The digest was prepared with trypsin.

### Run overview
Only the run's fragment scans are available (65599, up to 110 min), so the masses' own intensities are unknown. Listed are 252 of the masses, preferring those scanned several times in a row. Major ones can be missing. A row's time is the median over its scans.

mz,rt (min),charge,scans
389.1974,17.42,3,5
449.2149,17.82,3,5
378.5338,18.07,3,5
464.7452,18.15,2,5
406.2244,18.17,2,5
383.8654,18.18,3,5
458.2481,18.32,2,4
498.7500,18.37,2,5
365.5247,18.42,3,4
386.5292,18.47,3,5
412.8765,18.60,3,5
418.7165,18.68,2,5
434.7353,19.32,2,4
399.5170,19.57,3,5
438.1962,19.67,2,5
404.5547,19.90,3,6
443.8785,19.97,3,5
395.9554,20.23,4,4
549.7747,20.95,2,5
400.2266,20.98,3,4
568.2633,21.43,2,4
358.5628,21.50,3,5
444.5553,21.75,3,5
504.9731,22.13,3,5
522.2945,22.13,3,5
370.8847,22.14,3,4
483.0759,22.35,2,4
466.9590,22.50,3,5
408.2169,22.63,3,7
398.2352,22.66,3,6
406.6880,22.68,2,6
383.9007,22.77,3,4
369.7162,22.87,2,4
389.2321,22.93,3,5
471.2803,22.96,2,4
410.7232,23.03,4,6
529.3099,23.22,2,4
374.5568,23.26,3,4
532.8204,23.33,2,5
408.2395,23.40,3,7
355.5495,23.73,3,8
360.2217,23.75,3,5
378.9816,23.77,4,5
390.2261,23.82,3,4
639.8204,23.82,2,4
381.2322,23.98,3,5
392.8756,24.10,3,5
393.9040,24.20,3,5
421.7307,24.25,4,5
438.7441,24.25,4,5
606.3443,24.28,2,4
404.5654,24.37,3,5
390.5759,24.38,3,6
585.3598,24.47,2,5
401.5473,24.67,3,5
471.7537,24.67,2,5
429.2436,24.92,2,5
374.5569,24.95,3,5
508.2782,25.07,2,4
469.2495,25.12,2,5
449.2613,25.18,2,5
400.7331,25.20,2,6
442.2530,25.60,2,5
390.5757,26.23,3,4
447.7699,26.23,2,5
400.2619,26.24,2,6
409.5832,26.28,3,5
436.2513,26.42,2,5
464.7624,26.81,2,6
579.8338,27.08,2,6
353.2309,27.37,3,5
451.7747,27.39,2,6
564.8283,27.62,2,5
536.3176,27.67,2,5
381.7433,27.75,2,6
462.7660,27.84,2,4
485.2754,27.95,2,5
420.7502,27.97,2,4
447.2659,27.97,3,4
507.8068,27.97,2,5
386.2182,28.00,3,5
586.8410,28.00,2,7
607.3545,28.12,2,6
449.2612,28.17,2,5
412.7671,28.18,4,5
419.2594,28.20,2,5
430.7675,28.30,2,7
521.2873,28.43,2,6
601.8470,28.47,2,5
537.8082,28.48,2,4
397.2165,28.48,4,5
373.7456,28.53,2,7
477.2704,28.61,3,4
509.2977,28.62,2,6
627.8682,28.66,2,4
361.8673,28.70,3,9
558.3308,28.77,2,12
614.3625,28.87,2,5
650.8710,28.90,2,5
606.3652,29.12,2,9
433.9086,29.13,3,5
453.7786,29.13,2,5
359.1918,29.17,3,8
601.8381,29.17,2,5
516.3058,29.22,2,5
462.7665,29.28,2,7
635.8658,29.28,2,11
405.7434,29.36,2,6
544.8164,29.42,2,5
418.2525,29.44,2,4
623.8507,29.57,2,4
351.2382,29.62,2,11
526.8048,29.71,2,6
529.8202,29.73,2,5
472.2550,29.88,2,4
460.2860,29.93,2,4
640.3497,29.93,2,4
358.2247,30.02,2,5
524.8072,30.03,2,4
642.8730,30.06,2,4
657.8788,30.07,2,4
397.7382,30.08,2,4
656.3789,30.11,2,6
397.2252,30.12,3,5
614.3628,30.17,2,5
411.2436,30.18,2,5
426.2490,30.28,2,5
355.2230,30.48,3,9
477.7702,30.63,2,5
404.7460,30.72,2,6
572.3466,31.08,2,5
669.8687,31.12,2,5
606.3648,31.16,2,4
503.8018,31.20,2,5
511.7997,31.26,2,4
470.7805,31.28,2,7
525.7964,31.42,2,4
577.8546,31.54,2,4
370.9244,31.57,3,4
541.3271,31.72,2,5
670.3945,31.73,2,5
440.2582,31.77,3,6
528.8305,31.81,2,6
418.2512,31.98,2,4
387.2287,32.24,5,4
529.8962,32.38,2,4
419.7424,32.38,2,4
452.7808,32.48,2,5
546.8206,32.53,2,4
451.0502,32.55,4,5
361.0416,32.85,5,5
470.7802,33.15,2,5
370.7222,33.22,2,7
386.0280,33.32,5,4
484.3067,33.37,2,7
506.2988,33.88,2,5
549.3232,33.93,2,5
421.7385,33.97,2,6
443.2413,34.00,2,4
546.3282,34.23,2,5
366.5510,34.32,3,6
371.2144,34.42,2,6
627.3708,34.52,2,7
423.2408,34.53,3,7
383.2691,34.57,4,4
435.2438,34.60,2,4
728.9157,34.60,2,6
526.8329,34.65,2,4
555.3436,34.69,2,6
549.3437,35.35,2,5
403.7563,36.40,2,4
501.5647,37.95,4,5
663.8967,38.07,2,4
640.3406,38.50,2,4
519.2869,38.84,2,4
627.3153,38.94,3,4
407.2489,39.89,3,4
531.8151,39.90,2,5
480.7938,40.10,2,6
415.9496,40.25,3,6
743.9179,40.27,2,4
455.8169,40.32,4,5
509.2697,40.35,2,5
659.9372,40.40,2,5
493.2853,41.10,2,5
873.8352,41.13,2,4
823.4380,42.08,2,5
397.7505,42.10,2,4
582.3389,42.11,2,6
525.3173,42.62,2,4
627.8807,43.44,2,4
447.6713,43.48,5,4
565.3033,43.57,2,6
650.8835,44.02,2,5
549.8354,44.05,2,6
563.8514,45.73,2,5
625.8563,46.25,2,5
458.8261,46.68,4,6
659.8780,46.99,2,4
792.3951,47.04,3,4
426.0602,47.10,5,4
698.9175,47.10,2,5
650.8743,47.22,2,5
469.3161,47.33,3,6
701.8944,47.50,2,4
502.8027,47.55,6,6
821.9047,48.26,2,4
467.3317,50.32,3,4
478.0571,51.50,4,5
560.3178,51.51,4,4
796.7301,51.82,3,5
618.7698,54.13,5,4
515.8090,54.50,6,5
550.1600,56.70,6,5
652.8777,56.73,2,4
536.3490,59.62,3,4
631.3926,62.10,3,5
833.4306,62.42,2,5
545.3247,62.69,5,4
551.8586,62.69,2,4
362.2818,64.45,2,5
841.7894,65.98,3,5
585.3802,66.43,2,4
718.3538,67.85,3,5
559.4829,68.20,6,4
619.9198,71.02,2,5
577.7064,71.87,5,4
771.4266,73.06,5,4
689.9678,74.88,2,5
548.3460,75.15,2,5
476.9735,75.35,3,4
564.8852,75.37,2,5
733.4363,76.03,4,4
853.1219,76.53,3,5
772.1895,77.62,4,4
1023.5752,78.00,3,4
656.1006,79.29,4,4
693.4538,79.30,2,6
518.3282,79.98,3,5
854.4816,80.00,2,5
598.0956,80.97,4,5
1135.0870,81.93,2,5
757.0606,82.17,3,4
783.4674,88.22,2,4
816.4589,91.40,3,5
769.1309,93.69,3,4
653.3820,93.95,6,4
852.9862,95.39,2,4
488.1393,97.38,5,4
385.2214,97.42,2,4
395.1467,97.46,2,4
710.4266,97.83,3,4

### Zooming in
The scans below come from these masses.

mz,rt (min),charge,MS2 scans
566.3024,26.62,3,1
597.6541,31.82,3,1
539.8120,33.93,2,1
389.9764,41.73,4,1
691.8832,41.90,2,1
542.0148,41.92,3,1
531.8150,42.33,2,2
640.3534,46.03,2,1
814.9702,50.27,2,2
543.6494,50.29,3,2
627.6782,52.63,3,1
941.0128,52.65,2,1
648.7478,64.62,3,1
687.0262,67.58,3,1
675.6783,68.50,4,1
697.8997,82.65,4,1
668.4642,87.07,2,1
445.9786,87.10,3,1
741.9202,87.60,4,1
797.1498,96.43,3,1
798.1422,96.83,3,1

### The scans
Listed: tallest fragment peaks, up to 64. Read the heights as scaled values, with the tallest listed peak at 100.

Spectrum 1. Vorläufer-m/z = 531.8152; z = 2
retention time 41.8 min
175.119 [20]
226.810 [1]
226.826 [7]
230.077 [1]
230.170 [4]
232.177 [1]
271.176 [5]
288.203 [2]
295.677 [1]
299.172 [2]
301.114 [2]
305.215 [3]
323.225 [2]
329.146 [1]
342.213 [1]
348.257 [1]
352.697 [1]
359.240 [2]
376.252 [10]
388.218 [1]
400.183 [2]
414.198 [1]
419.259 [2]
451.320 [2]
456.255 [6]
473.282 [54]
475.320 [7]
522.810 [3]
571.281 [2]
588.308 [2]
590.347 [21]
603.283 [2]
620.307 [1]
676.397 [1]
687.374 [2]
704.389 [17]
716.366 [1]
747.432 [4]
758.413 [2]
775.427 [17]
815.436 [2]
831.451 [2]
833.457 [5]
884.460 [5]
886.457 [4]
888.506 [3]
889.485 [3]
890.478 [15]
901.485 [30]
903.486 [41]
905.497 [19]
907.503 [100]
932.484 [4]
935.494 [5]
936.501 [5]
Sequence: (+304.21)-AVDNALR (99%)
Marked peaks:
175.119 [20] <y1>
226.810 [1] <none>
226.826 [7] <none>
230.077 [1] <none>
230.170 [4] <none>
232.177 [1] <none>
271.176 [5] <y2-NH3>
288.203 [2] <y2>
295.677 [1] <none>
299.172 [2] <int(NAL)>
301.114 [2] <int(DNA)>
305.215 [3] <tag ion>
323.225 [2] <none>
329.146 [1] <int(VDN)>
342.213 [1] <y3-NH3>
348.257 [1] <a1>
352.697 [1] <none>
359.240 [2] <y3>
376.252 [10] <b1>
388.218 [1] <none>
400.183 [2] <int(VDNA)>
414.198 [1] <int(DNAL)>
419.259 [2] <none>
451.320 [2] <none>
456.255 [6] <y4-NH3>
473.282 [54] <y4>
475.320 [7] <b2>
522.810 [3] <precursor-H2O++>
571.281 [2] <y5-NH3>
588.308 [2] <y5>
590.347 [21] <b3>
603.283 [2] <none>
620.307 [1] <none>
676.397 [1] <a4>
687.374 [2] <y6>
704.389 [17] <b4>
716.366 [1] <none>
747.432 [4] <a5>
758.413 [2] <none>
775.427 [17] <b5>
815.436 [2] <none>
831.451 [2] <none>
833.457 [5] <none>
884.460 [5] <none>
886.457 [4] <none>
888.506 [3] <b6>
889.485 [3] <none>
890.478 [15] <none>
901.485 [30] <none>
903.486 [41] <none>
905.497 [19] <none>
907.503 [100] <none>
932.484 [4] <none>
935.494 [5] <none>
936.501 [5] <none>

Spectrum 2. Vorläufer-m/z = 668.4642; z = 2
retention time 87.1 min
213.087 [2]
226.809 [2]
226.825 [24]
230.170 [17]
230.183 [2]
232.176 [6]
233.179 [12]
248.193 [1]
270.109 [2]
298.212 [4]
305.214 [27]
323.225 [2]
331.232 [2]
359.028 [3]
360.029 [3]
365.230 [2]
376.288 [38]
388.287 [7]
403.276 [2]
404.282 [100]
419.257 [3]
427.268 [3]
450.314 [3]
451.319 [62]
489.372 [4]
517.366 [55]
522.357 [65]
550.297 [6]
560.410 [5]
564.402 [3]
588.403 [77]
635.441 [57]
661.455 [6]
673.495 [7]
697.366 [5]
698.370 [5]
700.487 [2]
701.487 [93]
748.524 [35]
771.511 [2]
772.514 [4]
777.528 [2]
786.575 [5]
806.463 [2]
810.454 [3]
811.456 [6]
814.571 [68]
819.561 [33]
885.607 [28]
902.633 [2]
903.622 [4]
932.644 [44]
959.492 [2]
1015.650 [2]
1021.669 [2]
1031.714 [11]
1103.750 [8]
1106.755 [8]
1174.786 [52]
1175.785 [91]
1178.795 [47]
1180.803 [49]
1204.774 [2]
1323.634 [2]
Sequence: (+304.21)-VLALLAK(+304.21) (99%)
Marked peaks:
213.087 [2] <none>
226.809 [2] <none>
226.825 [24] <none>
230.170 [17] <none>
230.183 [2] <none>
232.176 [6] <none>
233.179 [12] <none>
248.193 [1] <none>
270.109 [2] <none>
298.212 [4] <int(LAL)>
305.214 [27] <tag ion>
323.225 [2] <none>
331.232 [2] <none>
359.028 [3] <none>
360.029 [3] <none>
365.230 [2] <none>
376.288 [38] <a1>
388.287 [7] <none>
403.276 [2] <none>
404.282 [100] <b1>
419.257 [3] <none>
427.268 [3] <none>
450.314 [3] <none>
451.319 [62] <y1>
489.372 [4] <a2>
517.366 [55] <b2>
522.357 [65] <y2>
550.297 [6] <none>
560.410 [5] <a3>
564.402 [3] <none>
588.403 [77] <b3>
635.441 [57] <y3>
661.455 [6] <none>
673.495 [7] <a4>
697.366 [5] <none>
698.370 [5] <none>
700.487 [2] <none>
701.487 [93] <b4>
748.524 [35] <y4>
771.511 [2] <none>
772.514 [4] <none>
777.528 [2] <none>
786.575 [5] <a5>
806.463 [2] <none>
810.454 [3] <none>
811.456 [6] <none>
814.571 [68] <b5>
819.561 [33] <y5>
885.607 [28] <b6>
902.633 [2] <none>
903.622 [4] <none>
932.644 [44] <y6>
959.492 [2] <none>
1015.650 [2] <none>
1021.669 [2] <none>
1031.714 [11] <none>
1103.750 [8] <none>
1106.755 [8] <none>
1174.786 [52] <none>
1175.785 [91] <none>
1178.795 [47] <none>
1180.803 [49] <none>
1204.774 [2] <none>
1323.634 [2] <none>

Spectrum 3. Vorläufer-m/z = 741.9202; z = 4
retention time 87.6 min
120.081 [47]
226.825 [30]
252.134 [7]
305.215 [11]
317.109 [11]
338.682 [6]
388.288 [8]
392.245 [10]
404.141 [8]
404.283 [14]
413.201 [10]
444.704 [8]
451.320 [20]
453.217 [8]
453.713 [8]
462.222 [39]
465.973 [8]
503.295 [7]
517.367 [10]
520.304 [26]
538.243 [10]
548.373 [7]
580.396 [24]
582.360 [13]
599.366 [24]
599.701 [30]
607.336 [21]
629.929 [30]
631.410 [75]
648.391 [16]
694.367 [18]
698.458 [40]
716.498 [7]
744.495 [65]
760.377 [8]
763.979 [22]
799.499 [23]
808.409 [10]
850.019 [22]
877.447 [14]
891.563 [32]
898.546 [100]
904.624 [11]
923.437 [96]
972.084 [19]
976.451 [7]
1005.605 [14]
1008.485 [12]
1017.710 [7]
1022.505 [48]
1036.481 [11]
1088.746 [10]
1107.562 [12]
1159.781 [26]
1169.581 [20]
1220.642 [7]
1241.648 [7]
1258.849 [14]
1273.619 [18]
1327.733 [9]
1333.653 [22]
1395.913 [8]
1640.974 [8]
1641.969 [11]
Sequence: (+304.21)-SQSSNDVFPTAMHVAALLALRK(+304.21) (99%)
Marked peaks:
120.081 [47] <imm(F)>
226.825 [30] <none>
252.134 [7] <none>
305.215 [11] <tag ion>
317.109 [11] <int(SND)>
338.682 [6] <none>
388.288 [8] <none>
392.245 [10] <b1>
404.141 [8] <int(SSND)>
404.283 [14] <none>
413.201 [10] <none>
444.704 [8] <none>
451.320 [20] <y1>
453.217 [8] <none>
453.713 [8] <none>
462.222 [39] <none>
465.973 [8] <y10+++>
503.295 [7] <none>
517.367 [10] <none>
520.304 [26] <b2>
538.243 [10] <int(PTAMH)>
548.373 [7] <none>
580.396 [24] <y8++>
582.360 [13] <none>
599.366 [24] <y14+++>
599.701 [30] <y14+++ isotope>
607.336 [21] <b3>
629.929 [30] <y9++>
631.410 [75] <none>
648.391 [16] <y15+++>
694.367 [18] <b4>
698.458 [40] <y10++>
716.498 [7] <none>
744.495 [65] <none>
760.377 [8] <none>
763.979 [22] <y11++>
799.499 [23] <y12++>
808.409 [10] <b5>
850.019 [22] <y13++>
877.447 [14] <none>
891.563 [32] <none>
898.546 [100] <y14++>
904.624 [11] <y5>
923.437 [96] <b6>
972.084 [19] <y15++>
976.451 [7] <none>
1005.605 [14] <none>
1008.485 [12] <none>
1017.710 [7] <y6>
1022.505 [48] <b7>
1036.481 [11] <none>
1088.746 [10] <y7>
1107.562 [12] <none>
1159.781 [26] <y8>
1169.581 [20] <b8>
1220.642 [7] <none>
1241.648 [7] <none>
1258.849 [14] <y9>
1273.619 [18] <none>
1327.733 [9] <none>
1333.653 [22] <none>
1395.913 [8] <y10>
1640.974 [8] <none>
1641.969 [11] <none>

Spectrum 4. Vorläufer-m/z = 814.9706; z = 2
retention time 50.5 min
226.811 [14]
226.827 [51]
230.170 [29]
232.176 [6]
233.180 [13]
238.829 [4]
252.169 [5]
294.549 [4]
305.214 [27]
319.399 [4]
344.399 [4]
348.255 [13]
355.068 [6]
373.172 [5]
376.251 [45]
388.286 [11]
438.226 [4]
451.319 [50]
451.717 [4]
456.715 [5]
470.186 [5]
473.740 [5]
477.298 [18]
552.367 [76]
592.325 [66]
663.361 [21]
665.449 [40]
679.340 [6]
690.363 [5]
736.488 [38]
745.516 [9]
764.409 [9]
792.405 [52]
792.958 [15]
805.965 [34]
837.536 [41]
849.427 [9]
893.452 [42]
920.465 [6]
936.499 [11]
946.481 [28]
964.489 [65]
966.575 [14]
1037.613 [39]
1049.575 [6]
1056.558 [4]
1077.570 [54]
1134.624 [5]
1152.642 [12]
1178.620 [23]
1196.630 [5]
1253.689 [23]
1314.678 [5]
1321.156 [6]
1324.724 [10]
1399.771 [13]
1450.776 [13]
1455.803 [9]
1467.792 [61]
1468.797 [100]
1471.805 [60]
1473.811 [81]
Sequence: (+304.21)-ATDAETAITK(+304.21) (99%)
Marked peaks:
226.811 [14] <none>
226.827 [51] <none>
230.170 [29] <none>
232.176 [6] <none>
233.180 [13] <none>
238.829 [4] <none>
252.169 [5] <none>
294.549 [4] <none>
305.214 [27] <tag ion>
319.399 [4] <none>
344.399 [4] <none>
348.255 [13] <a1>
355.068 [6] <none>
373.172 [5] <int(AETA)>
376.251 [45] <b1>
388.286 [11] <none>
438.226 [4] <none>
451.319 [50] <y1>
451.717 [4] <none>
456.715 [5] <none>
470.186 [5] <none>
473.740 [5] <none>
477.298 [18] <b2>
552.367 [76] <y2>
592.325 [66] <b3>
663.361 [21] <b4>
665.449 [40] <y3>
679.340 [6] <none>
690.363 [5] <none>
736.488 [38] <y4>
745.516 [9] <none>
764.409 [9] <a5>
792.405 [52] <b5>
792.958 [15] <none>
805.965 [34] <precursor-H2O++>
837.536 [41] <y5>
849.427 [9] <none>
893.452 [42] <b6>
920.465 [6] <none>
936.499 [11] <a7>
946.481 [28] <b7-H2O>
964.489 [65] <b7>
966.575 [14] <y6>
1037.613 [39] <y7>
1049.575 [6] <a8>
1056.558 [4] <none>
1077.570 [54] <b8>
1134.624 [5] <y8-H2O>
1152.642 [12] <y8>
1178.620 [23] <b9>
1196.630 [5] <none>
1253.689 [23] <y9>
1314.678 [5] <none>
1321.156 [6] <none>
1324.724 [10] <none>
1399.771 [13] <none>
1450.776 [13] <none>
1455.803 [9] <none>
1467.792 [61] <none>
1468.797 [100] <none>
1471.805 [60] <none>
1473.811 [81] <none>

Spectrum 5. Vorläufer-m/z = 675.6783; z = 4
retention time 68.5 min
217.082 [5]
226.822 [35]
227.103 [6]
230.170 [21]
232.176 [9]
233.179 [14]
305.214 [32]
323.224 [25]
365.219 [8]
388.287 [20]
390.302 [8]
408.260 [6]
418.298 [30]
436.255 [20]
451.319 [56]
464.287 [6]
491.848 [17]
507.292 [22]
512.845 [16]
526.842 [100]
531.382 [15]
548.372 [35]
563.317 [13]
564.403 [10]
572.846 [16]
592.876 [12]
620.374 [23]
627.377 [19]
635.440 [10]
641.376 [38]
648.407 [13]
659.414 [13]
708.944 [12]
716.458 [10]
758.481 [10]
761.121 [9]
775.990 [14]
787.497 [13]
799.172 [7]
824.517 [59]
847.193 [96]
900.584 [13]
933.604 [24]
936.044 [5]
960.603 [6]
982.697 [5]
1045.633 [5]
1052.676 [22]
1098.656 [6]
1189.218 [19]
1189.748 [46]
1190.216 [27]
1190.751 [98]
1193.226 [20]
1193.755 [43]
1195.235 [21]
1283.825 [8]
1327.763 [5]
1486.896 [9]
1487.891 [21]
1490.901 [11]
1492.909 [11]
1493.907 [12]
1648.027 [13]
Sequence: (+304.21)-MALK(+304.21)PPAVVSDK(+304.21)VK(+304.21) (99%)
Marked peaks:
217.082 [5] <none>
226.822 [35] <none>
227.103 [6] <none>
230.170 [21] <none>
232.176 [9] <none>
233.179 [14] <none>
305.214 [32] <tag ion>
323.224 [25] <none>
365.219 [8] <int(PPAV)>
388.287 [20] <none>
390.302 [8] <none>
408.260 [6] <a1>
418.298 [30] <none>
436.255 [20] <b1>
451.319 [56] <y1>
464.287 [6] <int(PPAVV)>
491.848 [17] <y3++>
507.292 [22] <b2>
512.845 [16] <none>
526.842 [100] <b4++>
531.382 [15] <none>
548.372 [35] <none>
563.317 [13] <none>
564.403 [10] <none>
572.846 [16] <none>
592.876 [12] <y5++>
620.374 [23] <b3>
627.377 [19] <none>
635.440 [10] <none>
641.376 [38] <none>
648.407 [13] <none>
659.414 [13] <b7++>
708.944 [12] <b8++>
716.458 [10] <none>
758.481 [10] <b9++>
761.121 [9] <none>
775.990 [14] <y9++>
787.497 [13] <none>
799.172 [7] <none>
824.517 [59] <y10++>
847.193 [96] <none>
900.584 [13] <none>
933.604 [24] <none>
936.044 [5] <none>
960.603 [6] <none>
982.697 [5] <y3>
1045.633 [5] <none>
1052.676 [22] <b4>
1098.656 [6] <none>
1189.218 [19] <none>
1189.748 [46] <none>
1190.216 [27] <none>
1190.751 [98] <none>
1193.226 [20] <none>
1193.755 [43] <none>
1195.235 [21] <none>
1283.825 [8] <y6>
1327.763 [5] <none>
1486.896 [9] <none>
1487.891 [21] <none>
1490.901 [11] <none>
1492.909 [11] <none>
1493.907 [12] <none>
1648.027 [13] <y10>

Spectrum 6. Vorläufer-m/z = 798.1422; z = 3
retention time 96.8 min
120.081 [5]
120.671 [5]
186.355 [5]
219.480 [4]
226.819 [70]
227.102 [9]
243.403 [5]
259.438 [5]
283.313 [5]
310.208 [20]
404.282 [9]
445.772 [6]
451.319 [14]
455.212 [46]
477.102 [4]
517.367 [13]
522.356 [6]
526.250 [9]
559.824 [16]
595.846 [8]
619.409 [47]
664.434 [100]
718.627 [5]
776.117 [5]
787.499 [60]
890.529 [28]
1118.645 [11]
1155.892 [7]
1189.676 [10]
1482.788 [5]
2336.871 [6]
Sequence: (+304.21)-VLFPEIDALFGVPAPAK(+304.21) (99%)
Marked peaks:
120.081 [5] <imm(F)>
120.671 [5] <none>
186.355 [5] <none>
219.480 [4] <none>
226.819 [70] <none>
227.102 [9] <int(PE)>
243.403 [5] <none>
259.438 [5] <none>
283.313 [5] <none>
310.208 [20] <y3++>
404.282 [9] <b1>
445.772 [6] <none>
451.319 [14] <y1>
455.212 [46] <int(PEID)>
477.102 [4] <none>
517.367 [13] <b2>
522.356 [6] <y2>
526.250 [9] <int(PEIDA)>
559.824 [16] <none>
595.846 [8] <none>
619.409 [47] <y3>
664.434 [100] <b3>
718.627 [5] <none>
776.117 [5] <none>
787.499 [60] <y5>
890.529 [28] <b5>
1118.645 [11] <b7>
1155.892 [7] <none>
1189.676 [10] <b8>
1482.788 [5] <none>
2336.871 [6] <none>

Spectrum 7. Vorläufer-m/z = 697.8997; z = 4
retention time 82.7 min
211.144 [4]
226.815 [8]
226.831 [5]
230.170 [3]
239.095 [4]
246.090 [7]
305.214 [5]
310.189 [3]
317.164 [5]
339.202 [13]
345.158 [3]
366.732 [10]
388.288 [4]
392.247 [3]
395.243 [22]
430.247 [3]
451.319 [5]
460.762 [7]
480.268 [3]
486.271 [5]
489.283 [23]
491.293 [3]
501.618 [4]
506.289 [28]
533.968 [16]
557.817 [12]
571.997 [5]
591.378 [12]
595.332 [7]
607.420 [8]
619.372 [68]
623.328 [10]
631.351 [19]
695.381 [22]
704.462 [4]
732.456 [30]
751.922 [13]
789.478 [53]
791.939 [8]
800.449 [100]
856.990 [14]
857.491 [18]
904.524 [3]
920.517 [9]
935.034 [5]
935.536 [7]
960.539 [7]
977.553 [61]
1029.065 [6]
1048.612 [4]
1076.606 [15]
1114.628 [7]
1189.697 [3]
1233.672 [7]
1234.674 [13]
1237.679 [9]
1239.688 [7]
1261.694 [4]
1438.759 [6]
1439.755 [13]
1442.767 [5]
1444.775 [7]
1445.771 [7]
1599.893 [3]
Sequence: (+304.21)-SNLIGMGVLPLQFHPGTDRK(+304.21) (99%)
Marked peaks:
211.144 [4] <int(LP)>
226.815 [8] <none>
226.831 [5] <none>
230.170 [3] <none>
239.095 [4] <none>
246.090 [7] <int(GMG)>
305.214 [5] <tag ion>
310.189 [3] <none>
317.164 [5] <none>
339.202 [13] <int(PLQ)>
345.158 [3] <int(GMGV)>
366.732 [10] <none>
388.288 [4] <none>
392.247 [3] <b1>
395.243 [22] <none>
430.247 [3] <none>
451.319 [5] <y1>
460.762 [7] <none>
480.268 [3] <none>
486.271 [5] <int(PLQF)>
489.283 [23] <y6++>
491.293 [3] <none>
501.618 [4] <y10+++>
506.289 [28] <b2>
533.968 [16] <y11+++>
557.817 [12] <y7++>
571.997 [5] <none>
591.378 [12] <a3>
595.332 [7] <none>
607.420 [8] <y2>
619.372 [68] <b3>
623.328 [10] <int(PLQFH)>
631.351 [19] <y8++>
695.381 [22] <y9++>
704.462 [4] <a4>
732.456 [30] <b4>
751.922 [13] <y10++>
789.478 [53] <b5>
791.939 [8] <y11-NH3++>
800.449 [100] <y11++>
856.990 [14] <y12++>
857.491 [18] <y12++ isotope>
904.524 [3] <none>
920.517 [9] <b6>
935.034 [5] <y14++>
935.536 [7] <y14++ isotope>
960.539 [7] <y6-NH3>
977.553 [61] <none>
1029.065 [6] <y16++>
1048.612 [4] <a8>
1076.606 [15] <b8>
1114.628 [7] <y7>
1189.697 [3] <b9>
1233.672 [7] <none>
1234.674 [13] <none>
1237.679 [9] <none>
1239.688 [7] <none>
1261.694 [4] <y8>
1438.759 [6] <none>
1439.755 [13] <none>
1442.767 [5] <none>
1444.775 [7] <none>
1445.771 [7] <none>
1599.893 [3] <y11>

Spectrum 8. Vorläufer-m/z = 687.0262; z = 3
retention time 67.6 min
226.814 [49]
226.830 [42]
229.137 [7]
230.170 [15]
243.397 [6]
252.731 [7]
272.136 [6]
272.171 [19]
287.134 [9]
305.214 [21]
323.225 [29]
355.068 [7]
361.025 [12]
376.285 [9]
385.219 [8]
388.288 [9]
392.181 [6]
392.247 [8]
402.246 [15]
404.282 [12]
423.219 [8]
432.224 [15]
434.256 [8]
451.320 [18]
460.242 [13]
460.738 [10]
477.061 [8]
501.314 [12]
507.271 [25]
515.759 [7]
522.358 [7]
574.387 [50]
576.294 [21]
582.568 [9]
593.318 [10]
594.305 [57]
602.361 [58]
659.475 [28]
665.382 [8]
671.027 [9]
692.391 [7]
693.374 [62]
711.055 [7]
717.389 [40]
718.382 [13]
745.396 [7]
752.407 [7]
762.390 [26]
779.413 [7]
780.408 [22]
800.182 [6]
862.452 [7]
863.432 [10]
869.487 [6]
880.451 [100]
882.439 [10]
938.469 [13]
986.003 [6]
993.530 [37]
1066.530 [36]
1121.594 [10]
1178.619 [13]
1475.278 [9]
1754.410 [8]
Sequence: (+304.21)-SN(+0.98)SVSTGQIYDTVLNR (99%)
Marked peaks:
226.814 [49] <none>
226.830 [42] <none>
229.137 [7] <none>
230.170 [15] <none>
243.397 [6] <none>
252.731 [7] <none>
272.136 [6] <y2-NH3>
272.171 [19] <none>
287.134 [9] <int(TGQ)>
305.214 [21] <tag ion>
323.225 [29] <none>
355.068 [7] <none>
361.025 [12] <none>
376.285 [9] <none>
385.219 [8] <y3-NH3>
388.288 [9] <none>
392.181 [6] <int(IYD)>
392.247 [8] <b1>
402.246 [15] <y3>
404.282 [12] <none>
423.219 [8] <none>
432.224 [15] <none>
434.256 [8] <none>
451.320 [18] <none>
460.242 [13] <none>
460.738 [10] <none>
477.061 [8] <none>
501.314 [12] <y4>
507.271 [25] <b2>
515.759 [7] <none>
522.358 [7] <none>
574.387 [50] <none>
576.294 [21] <b3-H2O>
582.568 [9] <none>
593.318 [10] <none>
594.305 [57] <b3>
602.361 [58] <y5>
659.475 [28] <none>
665.382 [8] <a4>
671.027 [9] <none>
692.391 [7] <none>
693.374 [62] <b4>
711.055 [7] <none>
717.389 [40] <y6>
718.382 [13] <none>
745.396 [7] <none>
752.407 [7] <a5>
762.390 [26] <b5-H2O>
779.413 [7] <none>
780.408 [22] <b5>
800.182 [6] <none>
862.452 [7] <none>
863.432 [10] <none>
869.487 [6] <none>
880.451 [100] <y7>
882.439 [10] <none>
938.469 [13] <b7>
986.003 [6] <none>
993.530 [37] <y8>
1066.530 [36] <b8>
1121.594 [10] <y9>
1178.619 [13] <y10>
1475.278 [9] <none>
1754.410 [8] <none>

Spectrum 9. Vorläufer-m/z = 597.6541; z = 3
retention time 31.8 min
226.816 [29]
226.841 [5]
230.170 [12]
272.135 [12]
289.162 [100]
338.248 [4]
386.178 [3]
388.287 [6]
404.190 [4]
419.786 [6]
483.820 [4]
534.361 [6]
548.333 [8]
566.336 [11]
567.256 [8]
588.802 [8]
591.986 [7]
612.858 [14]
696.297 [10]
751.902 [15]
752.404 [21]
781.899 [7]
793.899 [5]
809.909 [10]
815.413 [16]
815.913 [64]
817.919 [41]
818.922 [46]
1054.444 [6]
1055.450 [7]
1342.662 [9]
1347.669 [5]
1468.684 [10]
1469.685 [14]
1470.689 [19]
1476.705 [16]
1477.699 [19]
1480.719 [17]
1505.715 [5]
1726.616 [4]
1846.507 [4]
Sequence: (+304.21)-K(+304.21)TQEEYDNR (99%)
Marked peaks:
226.816 [29] <none>
226.841 [5] <none>
230.170 [12] <none>
272.135 [12] <y2-NH3>
289.162 [100] <y2>
338.248 [4] <none>
386.178 [3] <y3-H2O>
388.287 [6] <none>
404.190 [4] <y3>
419.786 [6] <b2++>
483.820 [4] <b3++>
534.361 [6] <none>
548.333 [8] <b4++>
566.336 [11] <none>
567.256 [8] <y4>
588.802 [8] <none>
591.986 [7] <precursor-NH3+++>
612.858 [14] <b5++>
696.297 [10] <y5>
751.902 [15] <b7++>
752.404 [21] <b7++ isotope>
781.899 [7] <none>
793.899 [5] <none>
809.909 [10] <none>
815.413 [16] <none>
815.913 [64] <none>
817.919 [41] <none>
818.922 [46] <none>
1054.444 [6] <y8>
1055.450 [7] <y8 isotope>
1342.662 [9] <none>
1347.669 [5] <none>
1468.684 [10] <none>
1469.685 [14] <none>
1470.689 [19] <none>
1476.705 [16] <none>
1477.699 [19] <none>
1480.719 [17] <none>
1505.715 [5] <none>
1726.616 [4] <none>
1846.507 [4] <none>

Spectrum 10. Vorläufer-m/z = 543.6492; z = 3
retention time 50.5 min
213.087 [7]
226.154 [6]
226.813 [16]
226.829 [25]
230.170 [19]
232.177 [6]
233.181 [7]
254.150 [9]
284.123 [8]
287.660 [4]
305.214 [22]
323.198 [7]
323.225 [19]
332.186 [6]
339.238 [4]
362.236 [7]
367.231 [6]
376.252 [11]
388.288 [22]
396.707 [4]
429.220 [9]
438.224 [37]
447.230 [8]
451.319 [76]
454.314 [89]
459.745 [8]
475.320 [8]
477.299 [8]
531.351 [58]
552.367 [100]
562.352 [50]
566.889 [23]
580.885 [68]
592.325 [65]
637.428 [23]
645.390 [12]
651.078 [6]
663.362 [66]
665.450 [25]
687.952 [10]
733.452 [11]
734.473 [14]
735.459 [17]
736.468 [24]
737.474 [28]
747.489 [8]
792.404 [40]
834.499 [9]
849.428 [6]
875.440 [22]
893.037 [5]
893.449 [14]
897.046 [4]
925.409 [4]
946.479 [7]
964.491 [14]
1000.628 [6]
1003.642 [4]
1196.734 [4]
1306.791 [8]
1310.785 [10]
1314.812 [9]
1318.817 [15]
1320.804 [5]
Same neutral mass as scan 4, in a different charge state and at about the same time. The peaks in common include that scan's b3, b4, b5, b6, b7, y1, y2 and y3.
Sequence: (+304.21)-ATDAETAITK(+304.21) (99%)
Marked peaks:
213.087 [7] <none>
226.154 [6] <none>
226.813 [16] <none>
226.829 [25] <none>
230.170 [19] <none>
232.177 [6] <none>
233.181 [7] <none>
254.150 [9] <none>
284.123 [8] <none>
287.660 [4] <none>
305.214 [22] <tag ion>
323.198 [7] <none>
323.225 [19] <none>
332.186 [6] <none>
339.238 [4] <none>
362.236 [7] <none>
367.231 [6] <none>
376.252 [11] <b1>
388.288 [22] <none>
396.707 [4] <none>
429.220 [9] <none>
438.224 [37] <none>
447.230 [8] <none>
451.319 [76] <y1>
454.314 [89] <none>
459.745 [8] <none>
475.320 [8] <none>
477.299 [8] <b2>
531.351 [58] <none>
552.367 [100] <y2>
562.352 [50] <none>
566.889 [23] <none>
580.885 [68] <none>
592.325 [65] <b3>
637.428 [23] <none>
645.390 [12] <none>
651.078 [6] <none>
663.362 [66] <b4>
665.450 [25] <y3>
687.952 [10] <none>
733.452 [11] <none>
734.473 [14] <none>
735.459 [17] <none>
736.468 [24] <none>
737.474 [28] <none>
747.489 [8] <none>
792.404 [40] <b5>
834.499 [9] <none>
849.428 [6] <none>
875.440 [22] <b6-H2O>
893.037 [5] <none>
893.449 [14] <b6>
897.046 [4] <none>
925.409 [4] <none>
946.479 [7] <b7-H2O>
964.491 [14] <b7>
1000.628 [6] <none>
1003.642 [4] <none>
1196.734 [4] <none>
1306.791 [8] <none>
1310.785 [10] <none>
1314.812 [9] <none>
1318.817 [15] <none>
1320.804 [5] <none>

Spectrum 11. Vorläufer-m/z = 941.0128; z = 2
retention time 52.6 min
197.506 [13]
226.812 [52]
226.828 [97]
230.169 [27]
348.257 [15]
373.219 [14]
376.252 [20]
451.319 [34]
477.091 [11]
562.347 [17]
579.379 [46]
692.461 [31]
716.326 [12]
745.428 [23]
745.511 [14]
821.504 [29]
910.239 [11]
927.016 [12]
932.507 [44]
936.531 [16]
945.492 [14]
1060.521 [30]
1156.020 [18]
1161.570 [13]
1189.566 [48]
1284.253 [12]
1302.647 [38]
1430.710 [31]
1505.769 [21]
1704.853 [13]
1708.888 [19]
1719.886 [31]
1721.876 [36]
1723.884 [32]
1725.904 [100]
Sequence: (+304.21)-ASS(-18.01)GLNEDEIQK(+304.21) (30%); else (+304.21)-AS(-18.01)SGLNEDEIQK(+304.21) (30%); else (+304.21)-ASSGLNE(-18.01)DEIQK(+304.21) (25%)
The peaks do not settle the modification site.
Marked peaks, taking the likeliest candidate:
197.506 [13] <none>
226.812 [52] <none>
226.828 [97] <none>
230.169 [27] <none>
348.257 [15] <a1>
373.219 [14] <none>
376.252 [20] <b1>
451.319 [34] <y1>
477.091 [11] <none>
562.347 [17] <y2-NH3>
579.379 [46] <y2>
692.461 [31] <y3>
716.326 [12] <none>
745.428 [23] <none>
745.511 [14] <none>
821.504 [29] <y4>
910.239 [11] <none>
927.016 [12] <none>
932.507 [44] <precursor-NH3++>
936.531 [16] <y5>
945.492 [14] <b7>
1060.521 [30] <b8>
1156.020 [18] <none>
1161.570 [13] <a9>
1189.566 [48] <b9>
1284.253 [12] <none>
1302.647 [38] <b10>
1430.710 [31] <b11>
1505.769 [21] <y11>
1704.853 [13] <none>
1708.888 [19] <none>
1719.886 [31] <none>
1721.876 [36] <none>
1723.884 [32] <none>
1725.904 [100] <none>

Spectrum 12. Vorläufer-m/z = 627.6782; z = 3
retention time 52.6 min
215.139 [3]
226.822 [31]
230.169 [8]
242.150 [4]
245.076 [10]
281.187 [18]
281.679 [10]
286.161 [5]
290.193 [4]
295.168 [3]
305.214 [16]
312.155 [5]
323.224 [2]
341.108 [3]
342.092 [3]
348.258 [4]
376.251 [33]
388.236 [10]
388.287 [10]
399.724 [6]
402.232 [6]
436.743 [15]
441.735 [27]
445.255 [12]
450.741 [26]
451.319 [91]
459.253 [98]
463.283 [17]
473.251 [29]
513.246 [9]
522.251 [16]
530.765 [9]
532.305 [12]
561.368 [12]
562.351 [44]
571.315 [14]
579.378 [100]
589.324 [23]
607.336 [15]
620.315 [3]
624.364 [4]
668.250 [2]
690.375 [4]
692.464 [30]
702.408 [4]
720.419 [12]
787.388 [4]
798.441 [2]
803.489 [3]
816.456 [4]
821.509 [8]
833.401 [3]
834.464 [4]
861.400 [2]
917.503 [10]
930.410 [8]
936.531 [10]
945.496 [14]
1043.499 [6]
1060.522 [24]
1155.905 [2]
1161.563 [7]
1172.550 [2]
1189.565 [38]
Sequence: not identified

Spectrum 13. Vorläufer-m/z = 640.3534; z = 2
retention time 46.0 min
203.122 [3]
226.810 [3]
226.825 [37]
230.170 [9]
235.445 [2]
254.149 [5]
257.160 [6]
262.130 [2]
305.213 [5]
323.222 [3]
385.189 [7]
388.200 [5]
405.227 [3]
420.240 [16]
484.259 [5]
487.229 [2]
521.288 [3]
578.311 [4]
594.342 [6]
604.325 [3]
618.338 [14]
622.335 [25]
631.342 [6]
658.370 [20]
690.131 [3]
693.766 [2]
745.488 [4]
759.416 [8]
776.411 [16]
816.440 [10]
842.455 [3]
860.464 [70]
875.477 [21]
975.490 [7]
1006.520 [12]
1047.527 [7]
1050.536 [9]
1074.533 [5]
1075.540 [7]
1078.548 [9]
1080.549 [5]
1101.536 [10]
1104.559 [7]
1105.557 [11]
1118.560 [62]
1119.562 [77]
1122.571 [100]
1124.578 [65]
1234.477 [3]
Sequence: (+304.21)-DTTPGVMVR (99%)
Marked peaks:
203.122 [3] <none>
226.810 [3] <none>
226.825 [37] <none>
230.170 [9] <none>
235.445 [2] <none>
254.149 [5] <int(PGV)>
257.160 [6] <y2-NH3>
262.130 [2] <none>
305.213 [5] <tag ion>
323.222 [3] <none>
385.189 [7] <int(PGVM)>
388.200 [5] <y3-NH3>
405.227 [3] <y3>
420.240 [16] <b1>
484.259 [5] <int(PGVMV)>
487.229 [2] <none>
521.288 [3] <b2>
578.311 [4] <none>
594.342 [6] <a3>
604.325 [3] <b3-H2O>
618.338 [14] <none>
622.335 [25] <b3>
631.342 [6] <precursor-H2O++>
658.370 [20] <y6>
690.131 [3] <none>
693.766 [2] <none>
745.488 [4] <none>
759.416 [8] <y7>
776.411 [16] <b5>
816.440 [10] <none>
842.455 [3] <y8-H2O>
860.464 [70] <y8>
875.477 [21] <b6>
975.490 [7] <none>
1006.520 [12] <b7>
1047.527 [7] <none>
1050.536 [9] <none>
1074.533 [5] <none>
1075.540 [7] <none>
1078.548 [9] <none>
1080.549 [5] <none>
1101.536 [10] <none>
1104.559 [7] <none>
1105.557 [11] <none>
1118.560 [62] <none>
1119.562 [77] <none>
1122.571 [100] <none>
1124.578 [65] <none>
1234.477 [3] <none>

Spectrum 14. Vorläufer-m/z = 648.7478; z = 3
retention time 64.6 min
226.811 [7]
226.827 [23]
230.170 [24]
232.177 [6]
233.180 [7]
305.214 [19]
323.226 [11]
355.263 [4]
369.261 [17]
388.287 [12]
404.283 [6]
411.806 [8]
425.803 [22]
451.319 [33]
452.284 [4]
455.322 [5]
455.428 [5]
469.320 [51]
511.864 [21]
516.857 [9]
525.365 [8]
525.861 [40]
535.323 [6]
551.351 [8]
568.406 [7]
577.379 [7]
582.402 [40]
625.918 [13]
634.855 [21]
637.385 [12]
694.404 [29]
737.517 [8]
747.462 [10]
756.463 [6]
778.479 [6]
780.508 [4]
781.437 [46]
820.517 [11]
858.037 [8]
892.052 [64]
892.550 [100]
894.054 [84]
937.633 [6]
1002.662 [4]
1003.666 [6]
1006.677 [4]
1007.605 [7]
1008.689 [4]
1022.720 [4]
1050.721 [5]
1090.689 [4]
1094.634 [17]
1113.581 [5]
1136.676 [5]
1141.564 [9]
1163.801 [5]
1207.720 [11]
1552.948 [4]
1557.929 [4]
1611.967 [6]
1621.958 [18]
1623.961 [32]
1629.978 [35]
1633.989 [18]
Sequence: (+304.21)-K(+304.21)ISILSGGEK(+304.21) (99%)
Marked peaks:
226.811 [7] <none>
226.827 [23] <none>
230.170 [24] <none>
232.177 [6] <none>
233.180 [7] <none>
305.214 [19] <tag ion>
323.226 [11] <none>
355.263 [4] <none>
369.261 [17] <b1++>
388.287 [12] <none>
404.283 [6] <none>
411.806 [8] <none>
425.803 [22] <b2++>
451.319 [33] <y1>
452.284 [4] <none>
455.322 [5] <none>
455.428 [5] <none>
469.320 [51] <b3++>
511.864 [21] <none>
516.857 [9] <b4-H2O++>
525.365 [8] <none>
525.861 [40] <b4++>
535.323 [6] <none>
551.351 [8] <none>
568.406 [7] <none>
577.379 [7] <none>
582.402 [40] <b5++>
625.918 [13] <b6++>
634.855 [21] <none>
637.385 [12] <y3>
694.404 [29] <y4>
737.517 [8] <b1>
747.462 [10] <b9++>
756.463 [6] <none>
778.479 [6] <none>
780.508 [4] <none>
781.437 [46] <y5>
820.517 [11] <none>
858.037 [8] <none>
892.052 [64] <none>
892.550 [100] <none>
894.054 [84] <none>
937.633 [6] <b3>
1002.662 [4] <none>
1003.666 [6] <none>
1006.677 [4] <none>
1007.605 [7] <y7>
1008.689 [4] <none>
1022.720 [4] <a4>
1050.721 [5] <b4>
1090.689 [4] <none>
1094.634 [17] <y8>
1113.581 [5] <none>
1136.676 [5] <none>
1141.564 [9] <none>
1163.801 [5] <b5>
1207.720 [11] <y9>
1552.948 [4] <none>
1557.929 [4] <none>
1611.967 [6] <none>
1621.958 [18] <none>
1623.961 [32] <none>
1629.978 [35] <none>
1633.989 [18] <none>

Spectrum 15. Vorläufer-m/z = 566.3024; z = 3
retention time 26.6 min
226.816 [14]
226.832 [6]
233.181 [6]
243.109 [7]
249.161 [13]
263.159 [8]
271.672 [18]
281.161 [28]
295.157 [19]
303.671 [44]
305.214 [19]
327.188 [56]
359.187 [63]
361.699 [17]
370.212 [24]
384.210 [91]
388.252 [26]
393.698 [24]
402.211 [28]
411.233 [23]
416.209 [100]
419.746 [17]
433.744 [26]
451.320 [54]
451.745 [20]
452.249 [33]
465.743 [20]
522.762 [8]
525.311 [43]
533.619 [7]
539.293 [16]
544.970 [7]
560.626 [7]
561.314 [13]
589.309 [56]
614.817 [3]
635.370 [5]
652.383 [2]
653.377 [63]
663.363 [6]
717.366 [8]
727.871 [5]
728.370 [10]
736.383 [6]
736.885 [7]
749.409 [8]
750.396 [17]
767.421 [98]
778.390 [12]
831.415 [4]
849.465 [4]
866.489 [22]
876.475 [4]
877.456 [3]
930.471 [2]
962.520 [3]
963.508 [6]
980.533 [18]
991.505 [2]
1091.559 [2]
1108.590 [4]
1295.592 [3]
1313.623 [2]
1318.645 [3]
Sequence: (+304.21)-M(+15.99)HQNVNSDK(+304.21) (99%)
Marked peaks:
226.816 [14] <none>
226.832 [6] <none>
233.181 [6] <none>
243.109 [7] <int(QN)>
249.161 [13] <none>
263.159 [8] <none>
271.672 [18] <none>
281.161 [28] <none>
295.157 [19] <b2++>
303.671 [44] <none>
305.214 [19] <tag ion>
327.188 [56] <none>
359.187 [63] <b3++>
361.699 [17] <none>
370.212 [24] <none>
384.210 [91] <y4++>
388.252 [26] <none>
393.698 [24] <none>
402.211 [28] <none>
411.233 [23] <none>
416.209 [100] <b4++>
419.746 [17] <none>
433.744 [26] <y5++>
451.320 [54] <y1>
451.745 [20] <none>
452.249 [33] <b1>
465.743 [20] <b5++>
522.762 [8] <b6++>
525.311 [43] <b2-CH4SO>
533.619 [7] <none>
539.293 [16] <none>
544.970 [7] <precursor-CH4SO+++>
560.626 [7] <precursor-NH3+++>
561.314 [13] <a2>
589.309 [56] <b2>
614.817 [3] <y8-NH3++>
635.370 [5] <y3-H2O>
652.383 [2] <none>
653.377 [63] <y3>
663.363 [6] <none>
717.366 [8] <b3>
727.871 [5] <none>
728.370 [10] <none>
736.383 [6] <none>
736.885 [7] <none>
749.409 [8] <y4-H2O>
750.396 [17] <y4-NH3>
767.421 [98] <y4>
778.390 [12] <none>
831.415 [4] <b4>
849.465 [4] <y5-NH3>
866.489 [22] <y5>
876.475 [4] <none>
877.456 [3] <none>
930.471 [2] <b5>
962.520 [3] <y6-H2O>
963.508 [6] <y6-NH3>
980.533 [18] <y6>
991.505 [2] <none>
1091.559 [2] <y7-NH3>
1108.590 [4] <y7>
1295.592 [3] <none>
1313.623 [2] <none>
1318.645 [3] <none>

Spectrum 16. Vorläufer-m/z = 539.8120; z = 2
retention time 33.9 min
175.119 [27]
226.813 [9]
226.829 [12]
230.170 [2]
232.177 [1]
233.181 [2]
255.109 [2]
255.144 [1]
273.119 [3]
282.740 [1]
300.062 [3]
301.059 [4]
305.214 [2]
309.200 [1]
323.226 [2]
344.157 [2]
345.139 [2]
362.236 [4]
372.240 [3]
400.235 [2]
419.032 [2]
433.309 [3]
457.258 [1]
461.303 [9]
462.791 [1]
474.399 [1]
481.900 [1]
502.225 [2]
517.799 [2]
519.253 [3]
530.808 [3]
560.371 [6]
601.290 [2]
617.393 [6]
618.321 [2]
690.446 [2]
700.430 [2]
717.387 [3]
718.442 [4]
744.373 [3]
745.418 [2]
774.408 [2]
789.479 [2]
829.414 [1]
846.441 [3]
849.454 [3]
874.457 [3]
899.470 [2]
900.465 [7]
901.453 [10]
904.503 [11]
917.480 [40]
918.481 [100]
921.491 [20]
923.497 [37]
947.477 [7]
Sequence: (+304.21)-GVVGTADR (99%)
Marked peaks:
175.119 [27] <y1>
226.813 [9] <none>
226.829 [12] <none>
230.170 [2] <none>
232.177 [1] <none>
233.181 [2] <none>
255.109 [2] <none>
255.144 [1] <none>
273.119 [3] <y2-NH3>
282.740 [1] <none>
300.062 [3] <none>
301.059 [4] <none>
305.214 [2] <tag ion>
309.200 [1] <none>
323.226 [2] <none>
344.157 [2] <y3-NH3>
345.139 [2] <int(GTAD)>
362.236 [4] <b1>
372.240 [3] <none>
400.235 [2] <none>
419.032 [2] <none>
433.309 [3] <a2>
457.258 [1] <none>
461.303 [9] <b2>
462.791 [1] <none>
474.399 [1] <none>
481.900 [1] <none>
502.225 [2] <y5-NH3>
517.799 [2] <none>
519.253 [3] <y5>
530.808 [3] <precursor-H2O++>
560.371 [6] <b3>
601.290 [2] <y6-NH3>
617.393 [6] <b4>
618.321 [2] <y6>
690.446 [2] <a5>
700.430 [2] <b5-H2O>
717.387 [3] <y7>
718.442 [4] <b5>
744.373 [3] <none>
745.418 [2] <none>
774.408 [2] <none>
789.479 [2] <b6>
829.414 [1] <none>
846.441 [3] <none>
849.454 [3] <none>
874.457 [3] <none>
899.470 [2] <none>
900.465 [7] <none>
901.453 [10] <none>
904.503 [11] <b7>
917.480 [40] <none>
918.481 [100] <none>
921.491 [20] <none>
923.497 [37] <none>
947.477 [7] <none>

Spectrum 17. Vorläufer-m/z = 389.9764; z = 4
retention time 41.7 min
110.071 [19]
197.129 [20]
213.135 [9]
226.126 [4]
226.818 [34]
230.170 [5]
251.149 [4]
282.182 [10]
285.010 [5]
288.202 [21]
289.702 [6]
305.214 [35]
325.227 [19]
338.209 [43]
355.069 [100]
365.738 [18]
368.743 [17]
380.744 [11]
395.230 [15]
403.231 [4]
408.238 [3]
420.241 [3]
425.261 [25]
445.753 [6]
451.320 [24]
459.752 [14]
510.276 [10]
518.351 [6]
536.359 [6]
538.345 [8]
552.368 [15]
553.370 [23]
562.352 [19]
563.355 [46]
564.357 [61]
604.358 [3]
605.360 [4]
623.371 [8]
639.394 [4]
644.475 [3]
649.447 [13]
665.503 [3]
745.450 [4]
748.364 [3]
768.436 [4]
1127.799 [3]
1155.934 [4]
Sequence: no reliable match

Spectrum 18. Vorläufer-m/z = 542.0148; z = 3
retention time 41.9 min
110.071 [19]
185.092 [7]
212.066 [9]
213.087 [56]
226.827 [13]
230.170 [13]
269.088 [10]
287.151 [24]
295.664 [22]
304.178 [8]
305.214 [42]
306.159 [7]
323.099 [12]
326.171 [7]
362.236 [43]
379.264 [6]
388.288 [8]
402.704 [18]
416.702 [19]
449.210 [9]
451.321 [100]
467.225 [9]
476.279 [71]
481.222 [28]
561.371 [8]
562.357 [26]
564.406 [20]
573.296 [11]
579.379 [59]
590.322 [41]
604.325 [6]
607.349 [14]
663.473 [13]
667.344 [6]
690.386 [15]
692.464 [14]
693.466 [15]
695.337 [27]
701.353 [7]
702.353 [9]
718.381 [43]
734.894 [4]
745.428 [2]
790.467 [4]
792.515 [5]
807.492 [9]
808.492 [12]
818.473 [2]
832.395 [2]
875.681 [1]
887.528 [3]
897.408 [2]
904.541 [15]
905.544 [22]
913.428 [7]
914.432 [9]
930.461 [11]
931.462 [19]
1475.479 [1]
Sequence: unknown

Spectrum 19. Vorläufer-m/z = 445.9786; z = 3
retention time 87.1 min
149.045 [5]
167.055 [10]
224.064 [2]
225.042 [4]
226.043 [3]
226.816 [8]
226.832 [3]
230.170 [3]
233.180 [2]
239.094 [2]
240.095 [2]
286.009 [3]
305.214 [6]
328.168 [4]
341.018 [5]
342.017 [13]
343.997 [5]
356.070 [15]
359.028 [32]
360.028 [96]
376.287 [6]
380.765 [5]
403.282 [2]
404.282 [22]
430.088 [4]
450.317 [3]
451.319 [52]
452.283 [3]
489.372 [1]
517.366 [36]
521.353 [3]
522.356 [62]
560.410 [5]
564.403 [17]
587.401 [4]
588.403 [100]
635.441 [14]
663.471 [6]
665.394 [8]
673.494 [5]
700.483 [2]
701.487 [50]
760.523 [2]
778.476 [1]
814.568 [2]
Same neutral mass as scan 2, in a different charge state and at about the same time. The peaks in common include that scan's b1, b2, b3, b4, b5, y1, y2 and y3.
Sequence: (+304.21)-VLALLAK(+304.21) (98%)
Marked peaks:
149.045 [5] <none>
167.055 [10] <none>
224.064 [2] <none>
225.042 [4] <none>
226.043 [3] <none>
226.816 [8] <none>
226.832 [3] <none>
230.170 [3] <none>
233.180 [2] <none>
239.094 [2] <none>
240.095 [2] <none>
286.009 [3] <none>
305.214 [6] <tag ion>
328.168 [4] <none>
341.018 [5] <none>
342.017 [13] <none>
343.997 [5] <none>
356.070 [15] <none>
359.028 [32] <none>
360.028 [96] <none>
376.287 [6] <a1>
380.765 [5] <none>
403.282 [2] <none>
404.282 [22] <b1>
430.088 [4] <none>
450.317 [3] <none>
451.319 [52] <y1>
452.283 [3] <none>
489.372 [1] <a2>
517.366 [36] <b2>
521.353 [3] <none>
522.356 [62] <y2>
560.410 [5] <a3>
564.403 [17] <none>
587.401 [4] <none>
588.403 [100] <b3>
635.441 [14] <y3>
663.471 [6] <none>
665.394 [8] <none>
673.494 [5] <a4>
700.483 [2] <none>
701.487 [50] <b4>
760.523 [2] <none>
778.476 [1] <none>
814.568 [2] <b5>

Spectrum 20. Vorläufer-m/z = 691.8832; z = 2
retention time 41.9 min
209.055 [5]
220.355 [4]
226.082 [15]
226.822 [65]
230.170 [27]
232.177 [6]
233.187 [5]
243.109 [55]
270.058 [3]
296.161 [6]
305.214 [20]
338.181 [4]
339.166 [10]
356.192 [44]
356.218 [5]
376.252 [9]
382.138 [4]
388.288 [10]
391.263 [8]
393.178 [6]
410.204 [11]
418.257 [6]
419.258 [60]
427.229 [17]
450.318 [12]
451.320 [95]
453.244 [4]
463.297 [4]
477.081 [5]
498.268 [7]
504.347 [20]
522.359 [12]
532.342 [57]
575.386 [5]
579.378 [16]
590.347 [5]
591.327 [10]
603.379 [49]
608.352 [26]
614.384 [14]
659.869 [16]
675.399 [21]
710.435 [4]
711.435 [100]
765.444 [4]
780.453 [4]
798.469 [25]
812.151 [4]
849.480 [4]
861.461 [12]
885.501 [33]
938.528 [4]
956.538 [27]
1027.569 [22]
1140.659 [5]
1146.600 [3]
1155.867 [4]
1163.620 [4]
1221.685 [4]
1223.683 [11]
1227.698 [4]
Sequence: NQLAASSPYK(+304.21) (99%)
Marked peaks:
209.055 [5] <none>
220.355 [4] <none>
226.082 [15] <b2-NH3>
226.822 [65] <none>
230.170 [27] <none>
232.177 [6] <none>
233.187 [5] <none>
243.109 [55] <b2>
270.058 [3] <none>
296.161 [6] <none>
305.214 [20] <tag ion>
338.181 [4] <b3-H2O>
339.166 [10] <b3-NH3>
356.192 [44] <b3>
356.218 [5] <none>
376.252 [9] <none>
382.138 [4] <none>
388.288 [10] <none>
391.263 [8] <none>
393.178 [6] <none>
410.204 [11] <b4-NH3>
418.257 [6] <none>
419.258 [60] <none>
427.229 [17] <b4>
450.318 [12] <none>
451.320 [95] <y1>
453.244 [4] <none>
463.297 [4] <none>
477.081 [5] <none>
498.268 [7] <b5>
504.347 [20] <none>
522.359 [12] <none>
532.342 [57] <none>
575.386 [5] <none>
579.378 [16] <none>
590.347 [5] <none>
591.327 [10] <none>
603.379 [49] <none>
608.352 [26] <none>
614.384 [14] <y2>
659.869 [16] <none>
675.399 [21] <none>
710.435 [4] <none>
711.435 [100] <y3>
765.444 [4] <none>
780.453 [4] <y4-H2O>
798.469 [25] <y4>
812.151 [4] <none>
849.480 [4] <none>
861.461 [12] <none>
885.501 [33] <y5>
938.528 [4] <y6-H2O>
956.538 [27] <y6>
1027.569 [22] <y7>
1140.659 [5] <y8>
1146.600 [3] <none>
1155.867 [4] <none>
1163.620 [4] <none>
1221.685 [4] <none>
1223.683 [11] <none>
1227.698 [4] <none>

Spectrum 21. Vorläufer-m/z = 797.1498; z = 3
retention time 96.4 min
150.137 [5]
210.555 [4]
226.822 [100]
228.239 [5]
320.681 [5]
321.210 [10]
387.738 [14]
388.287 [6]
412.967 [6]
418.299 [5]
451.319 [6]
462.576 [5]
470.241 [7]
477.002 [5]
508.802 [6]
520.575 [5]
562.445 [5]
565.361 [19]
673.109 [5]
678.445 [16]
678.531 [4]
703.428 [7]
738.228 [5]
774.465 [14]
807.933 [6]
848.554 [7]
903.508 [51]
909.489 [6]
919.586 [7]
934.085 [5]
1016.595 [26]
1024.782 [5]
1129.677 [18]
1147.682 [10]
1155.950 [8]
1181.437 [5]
Sequence: (+304.21)-IIDGAELLIPMAGLINK(+304.21) (99%)
Marked peaks:
150.137 [5] <none>
210.555 [4] <none>
226.822 [100] <none>
228.239 [5] <none>
320.681 [5] <none>
321.210 [10] <none>
387.738 [14] <none>
388.287 [6] <none>
412.967 [6] <none>
418.299 [5] <b1>
451.319 [6] <y1>
462.576 [5] <none>
470.241 [7] <int(PMAGL)>
477.002 [5] <none>
508.802 [6] <none>
520.575 [5] <none>
562.445 [5] <none>
565.361 [19] <y2>
673.109 [5] <none>
678.445 [16] <y3>
678.531 [4] <none>
703.428 [7] <b4>
738.228 [5] <none>
774.465 [14] <b5>
807.933 [6] <none>
848.554 [7] <y5>
903.508 [51] <b6>
909.489 [6] <none>
919.586 [7] <y6>
934.085 [5] <none>
1016.595 [26] <b7>
1024.782 [5] <none>
1129.677 [18] <b8>
1147.682 [10] <y8>
1155.950 [8] <none>
1181.437 [5] <none>

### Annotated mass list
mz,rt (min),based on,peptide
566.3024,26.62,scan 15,(+304.21)-M(+15.99)HQNVNSDK(+304.21)
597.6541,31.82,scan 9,(+304.21)-K(+304.21)TQEEYDNR
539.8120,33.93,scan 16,(+304.21)-GVVGTADR
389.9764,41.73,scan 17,not assigned
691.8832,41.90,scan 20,NQLAASSPYK(+304.21)
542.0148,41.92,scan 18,not assigned
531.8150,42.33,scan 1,(+304.21)-AVDNALR
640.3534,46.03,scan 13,(+304.21)-DTTPGVMVR
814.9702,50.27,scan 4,(+304.21)-ATDAETAITK(+304.21)
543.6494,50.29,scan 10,(+304.21)-ATDAETAITK(+304.21)
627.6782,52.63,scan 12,not assigned
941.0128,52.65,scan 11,(+304.21)-ASS(-18.01)GLNEDEIQK(+304.21) (site uncertain)
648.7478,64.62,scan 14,(+304.21)-K(+304.21)ISILSGGEK(+304.21)
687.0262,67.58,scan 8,(+304.21)-SN(+0.98)SVSTGQIYDTVLNR
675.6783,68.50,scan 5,(+304.21)-MALK(+304.21)PPAVVSDK(+304.21)VK(+304.21)
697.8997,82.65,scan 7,(+304.21)-SNLIGMGVLPLQFHPGTDRK(+304.21)
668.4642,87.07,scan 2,(+304.21)-VLALLAK(+304.21)
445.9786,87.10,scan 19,(+304.21)-VLALLAK(+304.21)
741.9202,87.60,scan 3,(+304.21)-SQSSNDVFPTAMHVAALLALRK(+304.21)
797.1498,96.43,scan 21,(+304.21)-IIDGAELLIPMAGLINK(+304.21)
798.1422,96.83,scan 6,(+304.21)-VLFPEIDALFGVPAPAK(+304.21)